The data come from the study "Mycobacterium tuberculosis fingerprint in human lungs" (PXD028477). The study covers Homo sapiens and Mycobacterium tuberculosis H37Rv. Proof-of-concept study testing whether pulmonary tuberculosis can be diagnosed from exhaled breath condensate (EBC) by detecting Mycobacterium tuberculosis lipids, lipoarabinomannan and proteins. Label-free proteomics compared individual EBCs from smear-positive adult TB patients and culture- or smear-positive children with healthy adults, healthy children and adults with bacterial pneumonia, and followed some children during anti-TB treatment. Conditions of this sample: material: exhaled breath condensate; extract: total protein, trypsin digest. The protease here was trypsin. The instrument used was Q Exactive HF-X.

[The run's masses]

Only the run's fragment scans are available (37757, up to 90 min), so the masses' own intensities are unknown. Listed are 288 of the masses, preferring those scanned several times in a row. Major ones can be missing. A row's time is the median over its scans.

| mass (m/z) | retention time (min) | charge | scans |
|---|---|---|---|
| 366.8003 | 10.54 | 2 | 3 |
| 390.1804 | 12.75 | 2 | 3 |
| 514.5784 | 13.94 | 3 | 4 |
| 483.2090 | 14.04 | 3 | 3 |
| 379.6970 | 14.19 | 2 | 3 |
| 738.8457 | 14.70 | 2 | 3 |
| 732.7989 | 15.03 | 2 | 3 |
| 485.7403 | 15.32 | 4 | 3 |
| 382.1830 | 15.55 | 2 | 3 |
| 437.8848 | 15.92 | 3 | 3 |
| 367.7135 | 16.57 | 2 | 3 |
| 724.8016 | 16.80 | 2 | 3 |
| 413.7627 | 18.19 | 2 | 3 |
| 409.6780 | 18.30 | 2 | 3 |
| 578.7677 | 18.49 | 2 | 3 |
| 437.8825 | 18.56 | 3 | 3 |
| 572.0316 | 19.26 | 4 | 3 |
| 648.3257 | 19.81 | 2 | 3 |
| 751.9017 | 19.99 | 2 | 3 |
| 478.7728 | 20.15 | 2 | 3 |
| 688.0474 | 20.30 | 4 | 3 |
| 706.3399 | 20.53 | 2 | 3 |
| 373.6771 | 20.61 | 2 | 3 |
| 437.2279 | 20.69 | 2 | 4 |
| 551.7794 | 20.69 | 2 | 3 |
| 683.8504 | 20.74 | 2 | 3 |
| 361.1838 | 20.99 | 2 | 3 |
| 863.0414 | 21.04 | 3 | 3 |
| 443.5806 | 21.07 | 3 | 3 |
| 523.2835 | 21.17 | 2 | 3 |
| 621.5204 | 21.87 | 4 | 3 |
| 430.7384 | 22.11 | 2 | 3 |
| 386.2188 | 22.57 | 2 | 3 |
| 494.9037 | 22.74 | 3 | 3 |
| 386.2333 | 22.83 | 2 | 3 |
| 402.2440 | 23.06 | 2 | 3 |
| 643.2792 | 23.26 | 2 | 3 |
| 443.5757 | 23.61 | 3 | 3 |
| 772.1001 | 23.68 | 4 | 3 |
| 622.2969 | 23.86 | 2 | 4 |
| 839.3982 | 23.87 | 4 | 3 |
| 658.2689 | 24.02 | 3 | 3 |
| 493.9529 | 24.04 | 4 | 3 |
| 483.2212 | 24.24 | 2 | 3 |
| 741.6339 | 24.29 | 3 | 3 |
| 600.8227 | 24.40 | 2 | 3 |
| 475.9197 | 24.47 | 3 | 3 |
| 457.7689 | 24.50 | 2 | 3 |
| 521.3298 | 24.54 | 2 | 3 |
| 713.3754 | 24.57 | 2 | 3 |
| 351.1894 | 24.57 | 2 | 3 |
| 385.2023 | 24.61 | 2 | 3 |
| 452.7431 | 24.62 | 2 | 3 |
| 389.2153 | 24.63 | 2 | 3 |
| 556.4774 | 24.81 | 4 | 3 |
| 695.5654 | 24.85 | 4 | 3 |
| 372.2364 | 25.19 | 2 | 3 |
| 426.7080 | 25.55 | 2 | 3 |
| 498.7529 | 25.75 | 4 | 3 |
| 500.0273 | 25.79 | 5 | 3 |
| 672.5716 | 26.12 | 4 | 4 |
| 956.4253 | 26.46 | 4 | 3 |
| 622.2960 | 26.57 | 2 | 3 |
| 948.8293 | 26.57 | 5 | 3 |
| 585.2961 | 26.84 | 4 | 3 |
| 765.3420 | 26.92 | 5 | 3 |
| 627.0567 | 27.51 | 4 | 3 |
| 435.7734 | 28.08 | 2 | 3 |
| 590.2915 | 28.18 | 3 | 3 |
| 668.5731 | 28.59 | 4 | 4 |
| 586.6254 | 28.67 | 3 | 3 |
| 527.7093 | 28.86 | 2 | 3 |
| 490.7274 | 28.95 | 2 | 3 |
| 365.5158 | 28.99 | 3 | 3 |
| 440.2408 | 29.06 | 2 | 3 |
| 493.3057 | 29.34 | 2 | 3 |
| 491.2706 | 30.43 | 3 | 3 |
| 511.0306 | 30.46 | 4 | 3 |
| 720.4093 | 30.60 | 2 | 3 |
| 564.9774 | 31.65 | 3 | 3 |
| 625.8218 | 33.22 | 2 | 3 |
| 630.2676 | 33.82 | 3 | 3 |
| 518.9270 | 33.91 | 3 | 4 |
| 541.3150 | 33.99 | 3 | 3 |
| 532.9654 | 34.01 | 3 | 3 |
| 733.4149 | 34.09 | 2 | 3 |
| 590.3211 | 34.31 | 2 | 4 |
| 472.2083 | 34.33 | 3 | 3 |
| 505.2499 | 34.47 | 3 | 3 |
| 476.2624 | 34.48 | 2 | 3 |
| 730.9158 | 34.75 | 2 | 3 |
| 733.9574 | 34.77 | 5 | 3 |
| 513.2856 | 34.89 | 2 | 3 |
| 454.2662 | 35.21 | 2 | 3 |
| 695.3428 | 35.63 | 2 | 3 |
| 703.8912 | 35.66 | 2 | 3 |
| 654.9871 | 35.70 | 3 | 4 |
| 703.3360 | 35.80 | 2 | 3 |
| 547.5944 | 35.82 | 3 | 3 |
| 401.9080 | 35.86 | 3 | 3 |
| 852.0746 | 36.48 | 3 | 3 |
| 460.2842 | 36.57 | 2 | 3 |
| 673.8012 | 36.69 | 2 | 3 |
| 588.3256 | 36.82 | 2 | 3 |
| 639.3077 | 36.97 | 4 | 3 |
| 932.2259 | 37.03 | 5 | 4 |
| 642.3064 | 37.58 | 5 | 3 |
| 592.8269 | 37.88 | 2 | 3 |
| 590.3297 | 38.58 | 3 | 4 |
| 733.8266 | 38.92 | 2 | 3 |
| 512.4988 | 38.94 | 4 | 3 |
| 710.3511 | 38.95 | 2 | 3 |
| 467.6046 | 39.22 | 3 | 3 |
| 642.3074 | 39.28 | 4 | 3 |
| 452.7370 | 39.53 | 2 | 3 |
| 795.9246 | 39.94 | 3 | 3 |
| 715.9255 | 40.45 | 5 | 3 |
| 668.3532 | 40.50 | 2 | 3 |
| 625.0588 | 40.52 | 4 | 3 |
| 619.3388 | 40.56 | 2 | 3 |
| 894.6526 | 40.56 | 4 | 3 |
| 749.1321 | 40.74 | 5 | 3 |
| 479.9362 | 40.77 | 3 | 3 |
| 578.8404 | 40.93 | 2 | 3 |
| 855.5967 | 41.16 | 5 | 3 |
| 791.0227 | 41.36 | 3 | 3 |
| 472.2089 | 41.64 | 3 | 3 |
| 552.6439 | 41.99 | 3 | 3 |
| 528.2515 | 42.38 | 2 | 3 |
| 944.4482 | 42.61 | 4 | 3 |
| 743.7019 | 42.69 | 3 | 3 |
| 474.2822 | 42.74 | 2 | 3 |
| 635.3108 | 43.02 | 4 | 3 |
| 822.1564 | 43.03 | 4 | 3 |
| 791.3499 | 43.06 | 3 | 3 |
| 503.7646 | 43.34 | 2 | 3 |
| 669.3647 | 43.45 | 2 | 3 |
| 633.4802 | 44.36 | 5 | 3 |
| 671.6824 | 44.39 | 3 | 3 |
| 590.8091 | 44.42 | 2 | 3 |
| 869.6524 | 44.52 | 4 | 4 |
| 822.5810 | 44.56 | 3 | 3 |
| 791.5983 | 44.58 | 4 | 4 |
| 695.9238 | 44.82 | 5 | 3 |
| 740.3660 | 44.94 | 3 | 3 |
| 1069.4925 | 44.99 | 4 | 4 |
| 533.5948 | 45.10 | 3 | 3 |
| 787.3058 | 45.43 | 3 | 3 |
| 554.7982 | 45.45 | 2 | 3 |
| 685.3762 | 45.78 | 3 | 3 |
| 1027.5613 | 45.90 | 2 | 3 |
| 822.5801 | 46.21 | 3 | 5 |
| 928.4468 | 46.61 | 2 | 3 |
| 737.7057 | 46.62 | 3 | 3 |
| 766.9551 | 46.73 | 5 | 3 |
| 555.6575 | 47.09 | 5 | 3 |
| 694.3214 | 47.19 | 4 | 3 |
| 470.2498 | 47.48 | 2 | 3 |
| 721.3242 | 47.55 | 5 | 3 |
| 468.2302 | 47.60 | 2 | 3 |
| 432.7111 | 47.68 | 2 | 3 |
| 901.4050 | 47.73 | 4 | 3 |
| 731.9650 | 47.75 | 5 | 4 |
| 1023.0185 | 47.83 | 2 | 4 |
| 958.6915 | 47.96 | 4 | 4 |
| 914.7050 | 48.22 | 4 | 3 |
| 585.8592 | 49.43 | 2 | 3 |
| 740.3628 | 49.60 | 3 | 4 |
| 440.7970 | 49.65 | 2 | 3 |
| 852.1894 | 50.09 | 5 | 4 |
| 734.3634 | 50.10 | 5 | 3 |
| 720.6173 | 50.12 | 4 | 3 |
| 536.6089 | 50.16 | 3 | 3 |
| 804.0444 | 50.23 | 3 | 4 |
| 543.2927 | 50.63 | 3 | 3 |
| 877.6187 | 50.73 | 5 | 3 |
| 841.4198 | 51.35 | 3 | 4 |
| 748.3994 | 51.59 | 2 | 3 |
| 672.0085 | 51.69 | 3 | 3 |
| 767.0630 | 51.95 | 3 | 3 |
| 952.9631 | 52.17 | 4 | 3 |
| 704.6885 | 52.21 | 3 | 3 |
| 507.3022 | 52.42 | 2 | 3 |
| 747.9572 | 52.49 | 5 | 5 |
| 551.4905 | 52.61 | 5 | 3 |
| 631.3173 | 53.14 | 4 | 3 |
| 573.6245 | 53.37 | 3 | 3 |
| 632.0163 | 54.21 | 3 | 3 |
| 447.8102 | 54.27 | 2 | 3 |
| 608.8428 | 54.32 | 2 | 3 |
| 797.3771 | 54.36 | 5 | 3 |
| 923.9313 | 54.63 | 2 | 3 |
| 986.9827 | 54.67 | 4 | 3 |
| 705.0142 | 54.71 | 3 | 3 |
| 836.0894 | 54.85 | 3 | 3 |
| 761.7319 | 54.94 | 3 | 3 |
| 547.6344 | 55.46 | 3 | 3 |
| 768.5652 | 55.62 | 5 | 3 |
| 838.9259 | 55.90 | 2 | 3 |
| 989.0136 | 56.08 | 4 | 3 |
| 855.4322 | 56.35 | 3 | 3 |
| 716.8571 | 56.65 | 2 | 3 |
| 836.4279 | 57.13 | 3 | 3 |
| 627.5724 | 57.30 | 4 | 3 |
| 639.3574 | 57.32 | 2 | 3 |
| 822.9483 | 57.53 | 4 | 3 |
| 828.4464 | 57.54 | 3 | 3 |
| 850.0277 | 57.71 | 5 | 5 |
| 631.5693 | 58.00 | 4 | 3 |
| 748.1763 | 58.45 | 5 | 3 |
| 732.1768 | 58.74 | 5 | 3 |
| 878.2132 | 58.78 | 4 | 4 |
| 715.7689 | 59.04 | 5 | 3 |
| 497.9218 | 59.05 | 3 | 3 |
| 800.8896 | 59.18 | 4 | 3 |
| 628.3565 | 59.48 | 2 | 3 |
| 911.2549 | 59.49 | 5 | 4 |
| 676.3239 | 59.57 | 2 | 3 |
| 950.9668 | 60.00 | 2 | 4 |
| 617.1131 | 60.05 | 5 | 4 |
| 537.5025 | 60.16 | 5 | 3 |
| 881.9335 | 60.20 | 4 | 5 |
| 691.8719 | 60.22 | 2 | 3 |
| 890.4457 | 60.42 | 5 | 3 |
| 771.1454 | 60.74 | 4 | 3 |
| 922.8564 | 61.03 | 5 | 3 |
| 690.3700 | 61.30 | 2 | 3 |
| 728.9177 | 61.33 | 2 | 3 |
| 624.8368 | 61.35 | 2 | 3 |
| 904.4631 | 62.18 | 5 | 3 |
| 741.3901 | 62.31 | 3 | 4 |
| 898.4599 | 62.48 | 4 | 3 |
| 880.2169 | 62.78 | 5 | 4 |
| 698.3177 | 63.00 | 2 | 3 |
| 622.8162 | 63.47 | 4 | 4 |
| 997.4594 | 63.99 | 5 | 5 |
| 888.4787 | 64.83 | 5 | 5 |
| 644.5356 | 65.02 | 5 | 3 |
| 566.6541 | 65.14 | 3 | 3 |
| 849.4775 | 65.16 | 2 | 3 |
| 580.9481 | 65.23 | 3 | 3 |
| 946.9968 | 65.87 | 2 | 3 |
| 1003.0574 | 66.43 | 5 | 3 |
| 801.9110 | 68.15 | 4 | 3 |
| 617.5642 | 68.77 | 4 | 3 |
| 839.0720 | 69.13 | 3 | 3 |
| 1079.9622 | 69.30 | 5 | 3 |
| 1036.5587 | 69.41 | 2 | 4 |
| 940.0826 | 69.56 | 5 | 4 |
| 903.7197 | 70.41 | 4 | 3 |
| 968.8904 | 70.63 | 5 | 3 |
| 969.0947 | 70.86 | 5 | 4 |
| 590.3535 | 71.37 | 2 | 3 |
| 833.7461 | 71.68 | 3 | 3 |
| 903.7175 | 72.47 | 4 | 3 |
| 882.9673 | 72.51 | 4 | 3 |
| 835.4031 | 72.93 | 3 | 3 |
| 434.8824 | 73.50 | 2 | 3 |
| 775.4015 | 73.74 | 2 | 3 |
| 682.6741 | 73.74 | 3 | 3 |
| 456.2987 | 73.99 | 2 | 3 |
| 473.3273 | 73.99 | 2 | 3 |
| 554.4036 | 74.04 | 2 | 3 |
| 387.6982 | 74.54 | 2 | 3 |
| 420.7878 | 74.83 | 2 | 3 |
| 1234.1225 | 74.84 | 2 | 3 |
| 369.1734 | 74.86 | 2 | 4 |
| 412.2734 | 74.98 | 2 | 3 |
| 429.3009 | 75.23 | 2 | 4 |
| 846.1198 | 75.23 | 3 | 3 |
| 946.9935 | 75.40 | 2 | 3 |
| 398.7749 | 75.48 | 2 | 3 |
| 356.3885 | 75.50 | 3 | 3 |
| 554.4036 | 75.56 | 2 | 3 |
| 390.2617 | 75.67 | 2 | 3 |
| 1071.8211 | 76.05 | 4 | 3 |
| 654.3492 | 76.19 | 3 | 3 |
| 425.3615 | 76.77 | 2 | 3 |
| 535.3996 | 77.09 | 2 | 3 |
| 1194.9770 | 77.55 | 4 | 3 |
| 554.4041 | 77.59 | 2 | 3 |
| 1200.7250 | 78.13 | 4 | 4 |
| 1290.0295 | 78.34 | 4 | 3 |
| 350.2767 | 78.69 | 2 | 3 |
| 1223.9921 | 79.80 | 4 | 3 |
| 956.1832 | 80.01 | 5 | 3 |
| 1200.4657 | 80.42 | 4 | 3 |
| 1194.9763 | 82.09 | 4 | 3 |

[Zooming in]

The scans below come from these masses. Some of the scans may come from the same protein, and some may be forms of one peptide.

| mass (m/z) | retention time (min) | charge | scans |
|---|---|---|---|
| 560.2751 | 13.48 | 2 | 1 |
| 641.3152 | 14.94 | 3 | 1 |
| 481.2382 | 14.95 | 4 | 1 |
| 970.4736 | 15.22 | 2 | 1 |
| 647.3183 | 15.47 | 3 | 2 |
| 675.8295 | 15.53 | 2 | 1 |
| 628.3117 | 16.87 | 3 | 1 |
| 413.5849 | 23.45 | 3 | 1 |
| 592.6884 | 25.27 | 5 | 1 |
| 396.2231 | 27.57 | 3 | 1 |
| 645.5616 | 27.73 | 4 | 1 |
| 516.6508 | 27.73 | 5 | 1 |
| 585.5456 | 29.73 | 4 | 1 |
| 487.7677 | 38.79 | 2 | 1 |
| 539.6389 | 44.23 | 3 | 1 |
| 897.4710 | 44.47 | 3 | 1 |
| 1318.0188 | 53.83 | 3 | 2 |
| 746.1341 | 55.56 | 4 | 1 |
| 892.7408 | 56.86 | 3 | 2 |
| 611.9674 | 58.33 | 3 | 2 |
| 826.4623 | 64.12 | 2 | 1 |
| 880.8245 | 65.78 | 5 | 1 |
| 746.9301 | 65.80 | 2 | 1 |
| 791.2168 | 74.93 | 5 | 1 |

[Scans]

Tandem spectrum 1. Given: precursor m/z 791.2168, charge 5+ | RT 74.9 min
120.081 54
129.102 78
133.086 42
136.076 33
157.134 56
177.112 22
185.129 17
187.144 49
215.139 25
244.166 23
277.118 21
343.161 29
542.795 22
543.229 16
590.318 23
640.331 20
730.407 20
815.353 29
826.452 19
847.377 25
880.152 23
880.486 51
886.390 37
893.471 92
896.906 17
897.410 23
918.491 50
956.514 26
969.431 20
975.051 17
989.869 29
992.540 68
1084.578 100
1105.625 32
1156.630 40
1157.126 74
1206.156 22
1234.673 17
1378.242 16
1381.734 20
Leading candidate: AISNNEADAVTLDGGLVYEAGLKPNNLKPVVAEFHGTK
Reliability: 0.90
Peak annotations:
- 120.081: imm F
- 129.102: y1-H2O
- 136.076: imm Y
- 157.134: a2
- 185.129: b2
- 244.166: a3
- 343.161: LDGG internal
- 542.795: y10++
- 815.353: b8
- 880.152: y25+++
- 880.486: y25+++ iso1
- 886.390: b9
- 918.491: y26+++
- 975.051: y18++
- 989.869: y28+++
- 1084.578: y10
- 1156.630: y21++
- 1157.126: y21++ iso1
- 1206.156: y22++

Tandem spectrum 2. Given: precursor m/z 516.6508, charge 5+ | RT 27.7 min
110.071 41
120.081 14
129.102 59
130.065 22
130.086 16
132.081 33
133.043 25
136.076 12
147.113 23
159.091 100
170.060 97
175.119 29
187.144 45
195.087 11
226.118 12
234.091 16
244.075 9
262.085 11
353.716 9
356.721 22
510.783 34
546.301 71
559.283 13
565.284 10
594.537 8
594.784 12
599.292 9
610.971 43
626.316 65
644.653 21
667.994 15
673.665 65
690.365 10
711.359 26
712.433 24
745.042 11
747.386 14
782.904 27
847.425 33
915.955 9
Leading candidate: WC[Carbamidomethyl]TISTHEANKC[Carbamidomethyl]ASFRENVLR
Reliability: 0.99
Peak annotations:
- 110.071: imm H
- 120.081: imm F
- 133.043: imm C(cam)
- 159.091: imm W
- 175.119: y1
- 234.091: C[Carbamidomethyl]T-CO internal
- 244.075: C[Carbamidomethyl]T-H2O internal
- 262.085: C[Carbamidomethyl]T internal
- 510.783: y8++
- 546.301: y9++
- 565.284: y14+++
- 610.971: y15+++
- 626.316: y10++
- 644.653: y16+++
- 673.665: y17+++
- 690.365: y11++
- 711.359: y18+++
- 745.042: y19+++
- 747.386: y12++
- 782.904: y13++
- 847.425: y14++
- 915.955: y15++

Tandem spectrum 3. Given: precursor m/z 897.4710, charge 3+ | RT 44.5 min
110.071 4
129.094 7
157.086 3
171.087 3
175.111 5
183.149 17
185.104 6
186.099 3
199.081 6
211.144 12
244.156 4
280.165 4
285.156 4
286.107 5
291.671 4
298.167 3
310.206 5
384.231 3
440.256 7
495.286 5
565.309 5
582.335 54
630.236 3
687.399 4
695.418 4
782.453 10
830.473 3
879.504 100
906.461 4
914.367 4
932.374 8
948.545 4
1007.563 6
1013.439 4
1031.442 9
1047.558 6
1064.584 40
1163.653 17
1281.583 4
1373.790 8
Leading candidate: ESSSGEAFHVGKTPIVGQPSIPGGPVR
Reliability: 0.90
Peak annotations:
- 110.071: imm H
- 183.149: PI-CO internal
- 211.144: PI internal
- 285.156: VGQ internal
- 291.671: y6++
- 440.256: y9++
- 565.309: y6-NH3
- 582.335: y6
- 630.236: b7-H2O
- 687.399: y14++
- 695.418: y7
- 782.453: y8
- 830.473: y17++
- 879.504: y9
- 914.367: b9-H2O
- 932.374: b9
- 948.545: y19++
- 1007.563: y10
- 1013.439: b10-H2O
- 1031.442: b10
- 1047.558: y11-NH3
- 1064.584: y11
- 1163.653: y12
- 1373.790: y14

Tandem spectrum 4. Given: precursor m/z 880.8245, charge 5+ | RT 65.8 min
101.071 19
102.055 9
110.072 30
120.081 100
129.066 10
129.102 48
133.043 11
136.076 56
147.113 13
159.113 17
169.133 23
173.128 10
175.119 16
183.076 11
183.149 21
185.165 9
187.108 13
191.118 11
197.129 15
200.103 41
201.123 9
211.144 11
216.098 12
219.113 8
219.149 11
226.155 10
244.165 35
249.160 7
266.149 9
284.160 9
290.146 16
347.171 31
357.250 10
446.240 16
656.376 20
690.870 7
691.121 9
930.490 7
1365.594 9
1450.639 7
Leading candidate: unknown

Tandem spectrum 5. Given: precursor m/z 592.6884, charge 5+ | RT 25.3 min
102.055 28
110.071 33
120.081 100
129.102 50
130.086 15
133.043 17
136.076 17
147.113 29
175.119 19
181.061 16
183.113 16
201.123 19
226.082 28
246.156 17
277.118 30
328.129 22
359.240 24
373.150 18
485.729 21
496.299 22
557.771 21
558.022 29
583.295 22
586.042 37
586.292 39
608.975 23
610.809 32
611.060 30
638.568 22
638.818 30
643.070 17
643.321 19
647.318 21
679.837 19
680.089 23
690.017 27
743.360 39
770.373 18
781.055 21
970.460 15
Leading candidate: ENFEVLC[Carbamidomethyl]KDGTRKPVTDAENC[Carbamidomethyl]HLAR
Reliability: 0.90
Peak annotations:
- 102.055: a1
- 110.071: imm H
- 120.081: imm F
- 133.043: imm C(cam)
- 175.119: y1
- 183.113: VT-H2O internal
- 201.123: VT internal
- 226.082: b2-H2O
- 246.156: y2
- 277.118: FE internal
- 359.240: y3
- 373.150: b3-H2O
- 485.729: y8++
- 496.299: y4
- 608.975: y16+++
- 647.318: y17+++
- 690.017: y18+++
- 743.360: y19+++
- 770.373: y6
- 781.055: y20+++
- 970.460: y8

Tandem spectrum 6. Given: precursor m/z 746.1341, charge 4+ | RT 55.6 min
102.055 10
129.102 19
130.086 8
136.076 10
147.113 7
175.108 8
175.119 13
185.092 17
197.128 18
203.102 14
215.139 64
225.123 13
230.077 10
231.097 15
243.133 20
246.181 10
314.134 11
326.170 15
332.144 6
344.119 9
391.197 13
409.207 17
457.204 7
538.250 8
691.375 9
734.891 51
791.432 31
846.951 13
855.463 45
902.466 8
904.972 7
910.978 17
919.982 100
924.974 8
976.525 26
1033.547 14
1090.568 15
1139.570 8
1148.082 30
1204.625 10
Leading candidate: ELTTEIDNNIEQISSYKSEITELRR
Reliability: 0.99
Protein: Keratin, type I cytoskeletal 10 (KRT10, P13645) (or a close relative)
Peak annotations:
- 102.055: a1
- 136.076: imm Y
- 175.108: TT-CO internal
- 175.119: y1
- 185.092: TT-H2O internal
- 203.102: TT internal
- 215.139: a2
- 225.123: b2-H2O
- 230.077: DN internal
- 231.097: TE internal
- 243.133: b2
- 314.134: TTE-H2O internal
- 326.170: b3-H2O
- 332.144: TTE internal
- 344.119: DNN internal
- 457.204: IDNN internal
- 691.375: y11++
- 734.891: y12++
- 791.432: y13++
- 846.951: y14-NH3++
- 855.463: y14++
- 910.978: y15-H2O++
- 919.982: y15++
- 976.525: y16++
- 1033.547: y17++
- 1090.568: y18++
- 1139.570: y19-NH3++
- 1148.082: y19++
- 1204.625: y20++

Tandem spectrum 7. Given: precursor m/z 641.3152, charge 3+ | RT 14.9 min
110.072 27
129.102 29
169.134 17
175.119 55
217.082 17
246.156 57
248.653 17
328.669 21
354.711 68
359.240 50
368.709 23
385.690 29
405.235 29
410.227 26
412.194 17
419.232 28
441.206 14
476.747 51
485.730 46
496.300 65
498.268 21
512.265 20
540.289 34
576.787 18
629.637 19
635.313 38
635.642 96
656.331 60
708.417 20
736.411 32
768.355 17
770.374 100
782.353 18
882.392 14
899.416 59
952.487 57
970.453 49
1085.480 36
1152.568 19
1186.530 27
Against scan 5, this peptide measures about 1037.48 Da lighter. Shared peaks include scan 5's y1, y2, y3, y4, y6, y8 and y8++.
Leading candidate: D[Dehydrated]GTRKPVTDAENC[Carbamidomethyl]HLAR
Reliability: 0.55
Not ruled out: DGT[Dehydrated]RKPVTDAENC[Carbamidomethyl]HLAR (confidence 0.30); another sequence or form (confidence 0.15)
Peak annotations under the best match:
- 110.072: imm H
- 175.119: y1
- 217.082: TD internal
- 246.156: y2
- 248.653: y4++
- 328.669: y5++
- 359.240: y3
- 368.709: b7++
- 385.690: y6++
- 410.227: b8-H2O++
- 412.194: b4
- 419.232: b8++
- 441.206: y7-H2O++
- 476.747: b9++
- 485.730: y8++
- 496.300: y4
- 512.265: b10++
- 540.289: b5
- 576.787: b11++
- 635.313: p-H2O+++
- 635.642: p-NH3+++
- 656.331: y5
- 708.417: a7
- 736.411: b7
- 770.374: y6
- 782.353: b14++
- 882.392: y7-NH3
- 899.416: y7
- 952.487: b9
- 970.453: y8
- 1085.480: y9
- 1152.568: b11
- 1186.530: y10

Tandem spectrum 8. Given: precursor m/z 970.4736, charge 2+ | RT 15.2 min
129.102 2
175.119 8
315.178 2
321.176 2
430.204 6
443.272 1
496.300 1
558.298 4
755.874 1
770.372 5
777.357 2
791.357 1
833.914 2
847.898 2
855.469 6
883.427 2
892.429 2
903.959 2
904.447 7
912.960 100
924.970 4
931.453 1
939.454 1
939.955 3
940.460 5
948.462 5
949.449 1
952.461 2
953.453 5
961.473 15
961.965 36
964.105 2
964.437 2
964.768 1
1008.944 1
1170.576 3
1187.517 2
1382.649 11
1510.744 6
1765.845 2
Compared with scan 5, this peptide measures about 1019.47 Da lighter. The peaks in common include that scan's y1, y4 and y6.
Leading candidate: DGTRKPVTDAENC[Carbamidomethyl]HLAR
Reliability: 0.99
Peak annotations:
- 175.119: y1
- 315.178: GTR internal
- 430.204: b4
- 443.272: GTRK internal
- 496.300: y4
- 558.298: b5
- 755.874: y13++
- 770.372: y6
- 791.357: b14++
- 847.898: b15++
- 855.469: b8
- 903.959: y16-H2O++
- 904.447: y16-NH3++
- 912.960: y16++
- 961.473: p-H2O++
- 961.965: p-NH3++
- 1170.576: b11
- 1382.649: y12
- 1510.744: y13

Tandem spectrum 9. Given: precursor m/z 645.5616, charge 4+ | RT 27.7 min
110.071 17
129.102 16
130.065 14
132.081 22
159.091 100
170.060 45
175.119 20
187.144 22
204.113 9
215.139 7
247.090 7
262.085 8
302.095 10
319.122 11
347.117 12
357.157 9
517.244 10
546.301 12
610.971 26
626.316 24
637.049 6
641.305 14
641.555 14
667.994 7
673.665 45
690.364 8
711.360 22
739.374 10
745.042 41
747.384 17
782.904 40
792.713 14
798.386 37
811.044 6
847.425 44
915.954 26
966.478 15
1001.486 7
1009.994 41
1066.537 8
Same neutral mass as scan 2, at another charge and at about the same time. Recurring here: scan 2's y12++, y13++, y14++, y15++, y15+++, y17+++, y18+++ and y19+++.
Leading candidate: WC[Carbamidomethyl]TISTHEANKC[Carbamidomethyl]ASFRENVLR
Reliability: 0.99
Peak annotations:
- 110.071: imm H
- 159.091: imm W
- 175.119: y1
- 187.144: TI-CO internal
- 215.139: TI internal
- 262.085: C[Carbamidomethyl]T internal
- 319.122: a2
- 347.117: b2
- 546.301: y9++
- 610.971: y15+++
- 626.316: y10++
- 641.305: p-NH3++++
- 641.555: p-NH3++++ iso1
- 673.665: y17+++
- 690.364: y11++
- 711.360: y18+++
- 745.042: y19+++
- 747.384: y12++
- 782.904: y13++
- 798.386: y20+++
- 847.425: y14++
- 915.954: y15++
- 966.478: y16++
- 1001.486: y17-NH3++
- 1009.994: y17++
- 1066.537: y18++

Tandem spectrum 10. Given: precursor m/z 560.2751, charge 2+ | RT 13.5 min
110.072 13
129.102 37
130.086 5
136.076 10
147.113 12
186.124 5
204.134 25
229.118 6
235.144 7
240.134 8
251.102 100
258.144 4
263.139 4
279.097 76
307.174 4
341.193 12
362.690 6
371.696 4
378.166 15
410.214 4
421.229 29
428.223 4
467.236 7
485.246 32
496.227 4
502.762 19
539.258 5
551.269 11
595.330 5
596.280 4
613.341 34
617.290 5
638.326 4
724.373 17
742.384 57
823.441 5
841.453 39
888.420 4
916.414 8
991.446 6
Leading candidate: DYVEKGSHGK
Reliability: 0.99
Peak annotations:
- 110.072: imm H
- 129.102: y1-H2O
- 130.086: y1-NH3
- 136.076: imm Y
- 147.113: y1
- 186.124: y2-H2O
- 204.134: y2
- 229.118: VE internal
- 235.144: YV-CO internal
- 240.134: EK-H2O internal
- 251.102: a2
- 258.144: EK internal
- 263.139: YV internal
- 279.097: b2
- 307.174: y6++
- 341.193: y3
- 362.690: y7-H2O++
- 371.696: y7++
- 378.166: b3
- 410.214: y4-H2O
- 421.229: y8++
- 428.223: y4
- 467.236: y5-H2O
- 485.246: y5
- 502.762: y9++
- 551.269: p-H2O++
- 595.330: y6-H2O
- 613.341: y6
- 617.290: b5-H2O
- 724.373: y7-H2O
- 742.384: y7
- 823.441: y8-H2O
- 841.453: y8
- 888.420: a8
- 916.414: b8

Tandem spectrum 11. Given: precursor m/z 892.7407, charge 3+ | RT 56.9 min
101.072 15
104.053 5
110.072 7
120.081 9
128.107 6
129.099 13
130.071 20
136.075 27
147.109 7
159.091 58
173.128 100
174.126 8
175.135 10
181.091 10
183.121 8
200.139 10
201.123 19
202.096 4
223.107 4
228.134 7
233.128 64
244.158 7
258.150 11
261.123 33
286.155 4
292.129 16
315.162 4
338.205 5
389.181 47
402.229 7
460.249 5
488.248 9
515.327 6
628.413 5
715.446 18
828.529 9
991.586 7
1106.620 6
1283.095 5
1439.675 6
Leading candidate: unassigned

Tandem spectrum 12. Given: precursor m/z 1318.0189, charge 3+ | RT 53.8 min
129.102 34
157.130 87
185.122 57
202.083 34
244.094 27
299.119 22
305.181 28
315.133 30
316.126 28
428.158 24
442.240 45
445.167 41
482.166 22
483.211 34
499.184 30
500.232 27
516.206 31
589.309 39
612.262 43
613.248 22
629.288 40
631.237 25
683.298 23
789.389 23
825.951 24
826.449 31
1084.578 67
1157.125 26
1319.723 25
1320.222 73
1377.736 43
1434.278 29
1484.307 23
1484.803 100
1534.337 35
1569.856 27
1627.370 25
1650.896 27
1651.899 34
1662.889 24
Leading candidate: AISNNEADAVTLDGGLVYEAGLKPNNLKPVVAEFHGTK
Reliability: 0.60
Not ruled out: another sequence or form (confidence 0.40)
Peak annotations:
- 129.102: y1-H2O
- 305.181: y3
- 316.126: SNN internal
- 442.240: y4
- 445.167: SNNE internal
- 589.309: y5
- 612.262: b6-NH3
- 629.288: b6
- 683.298: b7-NH3
- 789.389: y7
- 825.951: y15++
- 826.449: y15++ iso1
- 1084.578: y10
- 1319.723: y25++
- 1320.222: y25++ iso1
- 1484.307: y28++
- 1650.896: y15
- 1651.899: y15 iso1

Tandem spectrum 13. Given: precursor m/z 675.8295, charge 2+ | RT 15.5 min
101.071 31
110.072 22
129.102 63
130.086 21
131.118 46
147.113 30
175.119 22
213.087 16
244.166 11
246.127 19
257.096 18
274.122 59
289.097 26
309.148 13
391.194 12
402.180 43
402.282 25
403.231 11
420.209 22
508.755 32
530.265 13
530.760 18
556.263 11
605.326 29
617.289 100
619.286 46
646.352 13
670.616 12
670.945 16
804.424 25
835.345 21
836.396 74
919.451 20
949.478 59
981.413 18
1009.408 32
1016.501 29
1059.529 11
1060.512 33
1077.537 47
Leading candidate: LC[Carbamidomethyl]QLC[Carbamidomethyl]AGKGTDK
Reliability: 0.99
Peak annotations:
- 101.071: imm Q
- 129.102: y1-H2O
- 130.086: y1-NH3
- 147.113: y1
- 246.127: a2
- 274.122: b2
- 289.097: C[Carbamidomethyl]Q internal
- 402.180: b3
- 420.209: y4
- 530.265: y10-H2O++
- 530.760: y10-NH3++
- 605.326: y6
- 619.286: y11++
- 836.396: y8
- 949.478: y9
- 1059.529: y10-H2O
- 1060.512: y10-NH3
- 1077.537: y10

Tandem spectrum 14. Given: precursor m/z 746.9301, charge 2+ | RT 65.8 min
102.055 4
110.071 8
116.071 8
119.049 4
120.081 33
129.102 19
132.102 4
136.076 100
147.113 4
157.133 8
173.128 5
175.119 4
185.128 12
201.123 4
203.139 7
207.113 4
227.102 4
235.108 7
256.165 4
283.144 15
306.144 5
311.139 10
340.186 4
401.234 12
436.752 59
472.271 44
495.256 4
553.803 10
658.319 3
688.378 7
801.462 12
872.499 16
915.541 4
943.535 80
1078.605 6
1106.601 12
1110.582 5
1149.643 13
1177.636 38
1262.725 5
Leading candidate: RPYTVAIAAYALAL
Reliability: 0.99
Peak annotations:
- 132.102: y1
- 136.076: imm Y
- 173.128: TV-CO internal
- 185.128: y2-H2O
- 201.123: TV internal
- 203.139: y2
- 207.113: AY-CO internal
- 235.108: AY internal
- 256.165: AIA internal
- 306.144: AAY internal
- 401.234: b7++
- 436.752: b8++
- 472.271: b9++
- 553.803: b10++
- 688.378: b6
- 801.462: b7
- 872.499: b8
- 915.541: a9
- 943.535: b9
- 1078.605: a10
- 1106.601: b10
- 1149.643: a11
- 1177.636: b11

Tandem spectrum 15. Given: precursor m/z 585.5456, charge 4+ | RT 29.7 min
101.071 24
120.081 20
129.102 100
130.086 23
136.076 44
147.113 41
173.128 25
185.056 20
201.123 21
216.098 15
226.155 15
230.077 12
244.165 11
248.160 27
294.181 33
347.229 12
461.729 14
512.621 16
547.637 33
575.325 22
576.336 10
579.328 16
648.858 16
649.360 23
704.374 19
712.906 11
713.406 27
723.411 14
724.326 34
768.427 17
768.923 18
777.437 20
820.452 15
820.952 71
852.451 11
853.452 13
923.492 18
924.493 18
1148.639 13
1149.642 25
Leading candidate: DNPQTHYYAVAVVKKDTDFK
Reliability: 0.60
Not ruled out: another sequence or form (confidence 0.40)
Peak annotations:
- 101.071: imm Q
- 120.081: imm F
- 129.102: y1-H2O
- 130.086: y1-NH3
- 136.076: imm Y
- 147.113: y1
- 230.077: b2
- 294.181: y2

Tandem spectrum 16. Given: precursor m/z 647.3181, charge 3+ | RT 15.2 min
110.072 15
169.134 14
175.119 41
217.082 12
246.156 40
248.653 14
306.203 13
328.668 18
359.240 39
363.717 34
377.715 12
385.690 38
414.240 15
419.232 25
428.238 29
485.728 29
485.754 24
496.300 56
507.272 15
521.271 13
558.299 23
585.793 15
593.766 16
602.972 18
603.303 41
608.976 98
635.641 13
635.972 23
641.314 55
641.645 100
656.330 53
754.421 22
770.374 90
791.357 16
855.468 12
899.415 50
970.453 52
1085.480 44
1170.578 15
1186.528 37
The same neutral mass as scan 8, at another charge and at about the same time. Shared peaks include that scan's b5, b8, b11, b14++, y1, y4 and y6.
Leading candidate: DGTRKPVTDAENC[Carbamidomethyl]HLAR
Reliability: 0.99
Peak annotations:
- 110.072: imm H
- 175.119: y1
- 217.082: TD internal
- 246.156: y2
- 248.653: y4++
- 328.668: y5++
- 359.240: y3
- 377.715: b7++
- 385.690: y6++
- 419.232: b8-H2O++
- 428.238: b8++
- 485.728: y8++
- 485.754: b9++
- 496.300: y4
- 521.271: b10++
- 558.299: b5
- 585.793: b11++
- 593.766: y10++
- 608.976: y16+++
- 641.314: p-H2O+++
- 641.645: p-NH3+++
- 656.330: y5
- 754.421: b7
- 770.374: y6
- 791.357: b14++
- 855.468: b8
- 899.415: y7
- 970.453: y8
- 1085.480: y9
- 1170.578: b11
- 1186.528: y10

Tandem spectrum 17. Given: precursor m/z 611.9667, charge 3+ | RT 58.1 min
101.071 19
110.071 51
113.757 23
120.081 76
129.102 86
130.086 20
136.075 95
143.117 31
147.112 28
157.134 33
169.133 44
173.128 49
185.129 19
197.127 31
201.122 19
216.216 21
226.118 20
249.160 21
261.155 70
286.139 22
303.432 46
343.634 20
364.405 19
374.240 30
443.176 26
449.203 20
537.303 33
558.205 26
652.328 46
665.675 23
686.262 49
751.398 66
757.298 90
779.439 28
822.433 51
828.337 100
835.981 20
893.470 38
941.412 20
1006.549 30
Leading candidate: DPDTEQAALAAVDYINK
Reliability: 0.99
Peak annotations:
- 101.071: imm Q
- 129.102: y1-H2O
- 130.086: y1-NH3
- 136.075: imm Y
- 147.112: y1
- 157.134: AL-CO internal
- 185.129: AL internal
- 261.155: y2
- 286.139: AVD internal
- 374.240: y3
- 443.176: PDTE internal
- 449.203: AVDY internal
- 537.303: y4
- 558.205: b5
- 652.328: y5
- 686.262: b6
- 751.398: y6
- 757.298: b7
- 822.433: y7
- 828.337: b8
- 893.470: y8
- 941.412: b9
- 1006.549: y9

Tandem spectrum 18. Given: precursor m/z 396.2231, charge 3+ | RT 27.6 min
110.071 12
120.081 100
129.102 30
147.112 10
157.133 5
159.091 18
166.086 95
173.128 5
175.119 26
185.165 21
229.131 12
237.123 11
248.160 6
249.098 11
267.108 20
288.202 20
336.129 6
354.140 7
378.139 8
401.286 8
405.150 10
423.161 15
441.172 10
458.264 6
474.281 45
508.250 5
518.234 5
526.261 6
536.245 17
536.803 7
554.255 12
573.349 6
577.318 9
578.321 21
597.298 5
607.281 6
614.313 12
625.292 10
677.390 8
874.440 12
Leading candidate: LAKGDEVWLR
Reliability: 0.99
Protein: Complement C1q tumor necrosis factor-related protein 3 (C1QTNF3, Q9BXJ4)
Peak annotations:
- 157.133: a2
- 159.091: imm W
- 175.119: y1
- 229.131: y3-NH3++
- 288.202: y2
- 474.281: y3
- 573.349: y4
- 614.313: b6
- 874.440: y7

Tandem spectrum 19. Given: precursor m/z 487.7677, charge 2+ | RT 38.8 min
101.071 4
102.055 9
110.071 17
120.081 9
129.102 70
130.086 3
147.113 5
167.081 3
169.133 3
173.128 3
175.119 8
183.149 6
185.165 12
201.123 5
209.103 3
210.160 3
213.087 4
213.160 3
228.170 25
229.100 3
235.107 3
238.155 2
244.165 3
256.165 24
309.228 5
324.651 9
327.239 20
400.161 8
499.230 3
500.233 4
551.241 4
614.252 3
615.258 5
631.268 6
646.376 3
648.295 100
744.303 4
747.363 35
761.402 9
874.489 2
Leading candidate: VKVPMMNR
Reliability: 0.98
Peak annotations:
- 175.119: y1
- 210.160: b2-H2O
- 228.170: b2
- 229.100: PM internal
- 309.228: b3-H2O
- 324.651: y5++
- 327.239: b3
- 551.241: y4
- 631.268: y5-NH3
- 648.295: y5
- 747.363: y6

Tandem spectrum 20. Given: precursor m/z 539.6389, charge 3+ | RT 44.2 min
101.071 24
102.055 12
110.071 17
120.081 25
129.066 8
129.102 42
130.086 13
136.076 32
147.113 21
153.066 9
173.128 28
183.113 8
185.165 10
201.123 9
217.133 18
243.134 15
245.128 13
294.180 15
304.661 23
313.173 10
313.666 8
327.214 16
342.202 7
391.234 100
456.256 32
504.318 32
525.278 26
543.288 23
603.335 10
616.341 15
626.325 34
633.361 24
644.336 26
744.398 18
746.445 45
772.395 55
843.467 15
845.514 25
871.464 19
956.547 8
Leading candidate: RVAESTQVLELPFK
Reliability: 0.99
Peak annotations:
- 101.071: imm Q
- 102.055: imm E
- 120.081: b2-NH3++
- 129.102: y1-H2O
- 130.086: y1-NH3
- 147.113: y1
- 217.133: PF-CO internal
- 243.134: LE internal
- 245.128: PF internal
- 294.180: y2
- 313.666: b6-H2O++
- 327.214: b3
- 342.202: VLE internal
- 391.234: y3
- 456.256: b4
- 504.318: y4
- 525.278: b5-H2O
- 543.288: b5
- 616.341: a6
- 626.325: b6-H2O
- 633.361: y5
- 644.336: b6
- 744.398: a7
- 746.445: y6
- 772.395: b7
- 843.467: a8
- 845.514: y7
- 871.464: b8
- 956.547: y8-NH3

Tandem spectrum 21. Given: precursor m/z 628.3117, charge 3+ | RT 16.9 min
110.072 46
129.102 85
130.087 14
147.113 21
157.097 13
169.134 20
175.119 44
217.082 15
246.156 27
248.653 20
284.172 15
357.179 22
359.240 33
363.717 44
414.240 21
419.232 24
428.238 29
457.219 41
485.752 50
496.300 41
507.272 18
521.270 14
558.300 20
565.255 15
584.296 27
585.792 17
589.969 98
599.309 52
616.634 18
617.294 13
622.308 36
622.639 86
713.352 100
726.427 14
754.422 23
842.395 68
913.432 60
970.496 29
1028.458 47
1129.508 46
Relative to scan 16, the neutral mass is about 57.02 Da lighter. Shared peaks include scan 16's b9++, b10++, b11++, y1, y2, y3, y4 and y4++. Moved by the same mass, divided by the ion's charge: scan 16's y5 to 599.309, y6 to 713.352, y6++ to 357.179, y7 to 842.395, y8 to 913.432.
Leading candidate: DGTRKPVTDAENCHLAR
Reliability: 0.99
Peak annotations:
- 110.072: imm H
- 175.119: y1
- 217.082: TD internal
- 246.156: y2
- 248.653: y4++
- 357.179: y6++
- 359.240: y3
- 419.232: b8-H2O++
- 428.238: b8++
- 457.219: y8++
- 485.752: b9++
- 496.300: y4
- 521.270: b10++
- 558.300: b5
- 565.255: y10++
- 585.792: b11++
- 589.969: y16+++
- 599.309: y5
- 622.308: p-H2O+++
- 622.639: p-NH3+++
- 713.352: y6
- 726.427: a7
- 754.422: b7
- 842.395: y7
- 913.432: y8
- 970.496: b9
- 1028.458: y9
- 1129.508: y10

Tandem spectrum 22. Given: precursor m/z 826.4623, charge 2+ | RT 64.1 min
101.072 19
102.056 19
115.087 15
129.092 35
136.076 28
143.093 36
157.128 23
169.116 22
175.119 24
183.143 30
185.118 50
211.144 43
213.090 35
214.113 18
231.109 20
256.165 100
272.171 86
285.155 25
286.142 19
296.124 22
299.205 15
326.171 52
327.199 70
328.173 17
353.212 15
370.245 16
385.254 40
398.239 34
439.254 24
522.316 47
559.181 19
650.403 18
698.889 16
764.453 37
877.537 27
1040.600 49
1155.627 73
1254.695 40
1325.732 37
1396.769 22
Leading candidate: AALAAVDYINKHLPR
Reliability: 0.99
Peak annotations:
- 115.087: a2
- 136.076: imm Y
- 175.119: y1
- 211.144: LP internal
- 256.165: b3
- 272.171: y2
- 286.142: AVD internal
- 299.205: a4
- 327.199: b4
- 370.245: a5
- 385.254: y3
- 398.239: b5
- 522.316: y4
- 650.403: y5
- 698.889: y12++
- 764.453: y6
- 877.537: y7
- 1040.600: y8
- 1155.627: y9
- 1254.695: y10
- 1325.732: y11
- 1396.769: y12

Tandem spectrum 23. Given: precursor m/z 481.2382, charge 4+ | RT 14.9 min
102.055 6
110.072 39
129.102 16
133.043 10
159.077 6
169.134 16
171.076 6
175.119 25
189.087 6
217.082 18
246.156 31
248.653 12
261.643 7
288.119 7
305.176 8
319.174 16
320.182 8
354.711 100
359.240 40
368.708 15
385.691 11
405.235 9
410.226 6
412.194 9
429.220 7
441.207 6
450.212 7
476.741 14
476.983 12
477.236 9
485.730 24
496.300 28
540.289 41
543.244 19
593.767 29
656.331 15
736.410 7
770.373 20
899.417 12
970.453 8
Relative to scan 16, the neutral mass is about 18.01 Da lighter. The peaks in common include scan 16's y4++, y5, y6, y6++, y7, y8, y8++ and y10++. Shifted by that mass, divided by the ion's charge: scan 16's b5 to 540.289, b7 to 736.410, b7++ to 368.708, b9++ to 476.741.
Leading candidate: D[Dehydrated]GTRKPVTDAENC[Carbamidomethyl]HLAR
Reliability: 0.55
Not ruled out: DGT[Dehydrated]RKPVTDAENC[Carbamidomethyl]HLAR (confidence 0.30); another sequence or form (confidence 0.15)
Peak annotations under the best match:
- 102.055: imm E
- 110.072: imm H
- 133.043: imm C(cam)
- 159.077: GT internal
- 175.119: y1
- 189.087: TD-CO internal
- 217.082: TD internal
- 246.156: y2
- 248.653: y4++
- 261.643: b5-H2O++
- 288.119: TDA internal
- 319.174: b6++
- 359.240: y3
- 368.708: b7++
- 385.691: y6++
- 410.226: b8-H2O++
- 412.194: b4
- 441.207: y7-H2O++
- 450.212: y7++
- 476.741: b9++
- 476.983: p-NH3++++
- 477.236: p-NH3++++ iso1
- 485.730: y8++
- 496.300: y4
- 540.289: b5
- 543.244: y9++
- 593.767: y10++
- 656.331: y5
- 736.410: b7
- 770.373: y6
- 899.417: y7
- 970.453: y8

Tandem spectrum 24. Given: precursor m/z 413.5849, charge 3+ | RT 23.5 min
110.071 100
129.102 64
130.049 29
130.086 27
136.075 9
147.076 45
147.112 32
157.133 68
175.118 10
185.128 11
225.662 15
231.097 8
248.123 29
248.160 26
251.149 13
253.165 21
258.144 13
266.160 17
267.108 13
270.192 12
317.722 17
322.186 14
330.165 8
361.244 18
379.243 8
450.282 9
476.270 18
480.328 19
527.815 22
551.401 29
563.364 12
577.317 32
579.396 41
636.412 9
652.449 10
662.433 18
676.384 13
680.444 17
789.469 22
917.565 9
Leading candidate: unassigned

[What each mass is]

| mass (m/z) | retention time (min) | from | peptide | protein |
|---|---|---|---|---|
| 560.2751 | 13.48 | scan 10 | DYVEKGSHGK | - |
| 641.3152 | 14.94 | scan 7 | D[Dehydrated]GTRKPVTDAENC[Carbamidomethyl]HLAR (site uncertain) | - |
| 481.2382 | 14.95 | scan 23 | D[Dehydrated]GTRKPVTDAENC[Carbamidomethyl]HLAR (site uncertain) | - |
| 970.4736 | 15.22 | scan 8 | DGTRKPVTDAENC[Carbamidomethyl]HLAR | - |
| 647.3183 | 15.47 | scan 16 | DGTRKPVTDAENC[Carbamidomethyl]HLAR | - |
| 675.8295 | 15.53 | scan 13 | LC[Carbamidomethyl]QLC[Carbamidomethyl]AGKGTDK | - |
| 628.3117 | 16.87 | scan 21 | DGTRKPVTDAENCHLAR | - |
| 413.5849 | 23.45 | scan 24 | unknown | - |
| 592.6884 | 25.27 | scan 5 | ENFEVLC[Carbamidomethyl]KDGTRKPVTDAENC[Carbamidomethyl]HLAR | - |
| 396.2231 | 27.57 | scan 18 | LAKGDEVWLR | C1QTNF3 |
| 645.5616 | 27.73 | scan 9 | WC[Carbamidomethyl]TISTHEANKC[Carbamidomethyl]ASFRENVLR | - |
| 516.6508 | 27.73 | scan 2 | WC[Carbamidomethyl]TISTHEANKC[Carbamidomethyl]ASFRENVLR | - |
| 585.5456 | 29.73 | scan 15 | DNPQTHYYAVAVVKKDTDFK (uncertain) | - |
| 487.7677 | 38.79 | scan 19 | VKVPMMNR | - |
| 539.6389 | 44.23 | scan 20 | RVAESTQVLELPFK | - |
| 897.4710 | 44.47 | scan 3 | ESSSGEAFHVGKTPIVGQPSIPGGPVR | - |
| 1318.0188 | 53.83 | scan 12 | AISNNEADAVTLDGGLVYEAGLKPNNLKPVVAEFHGTK (uncertain) | - |
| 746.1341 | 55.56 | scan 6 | ELTTEIDNNIEQISSYKSEITELRR | KRT10 (or a close relative) |
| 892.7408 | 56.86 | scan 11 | unknown | - |
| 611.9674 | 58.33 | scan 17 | DPDTEQAALAAVDYINK | - |
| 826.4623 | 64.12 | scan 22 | AALAAVDYINKHLPR | - |
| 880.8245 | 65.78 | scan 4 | unknown | - |
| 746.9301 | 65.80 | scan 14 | RPYTVAIAAYALAL | - |
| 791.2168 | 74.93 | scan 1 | AISNNEADAVTLDGGLVYEAGLKPNNLKPVVAEFHGTK | - |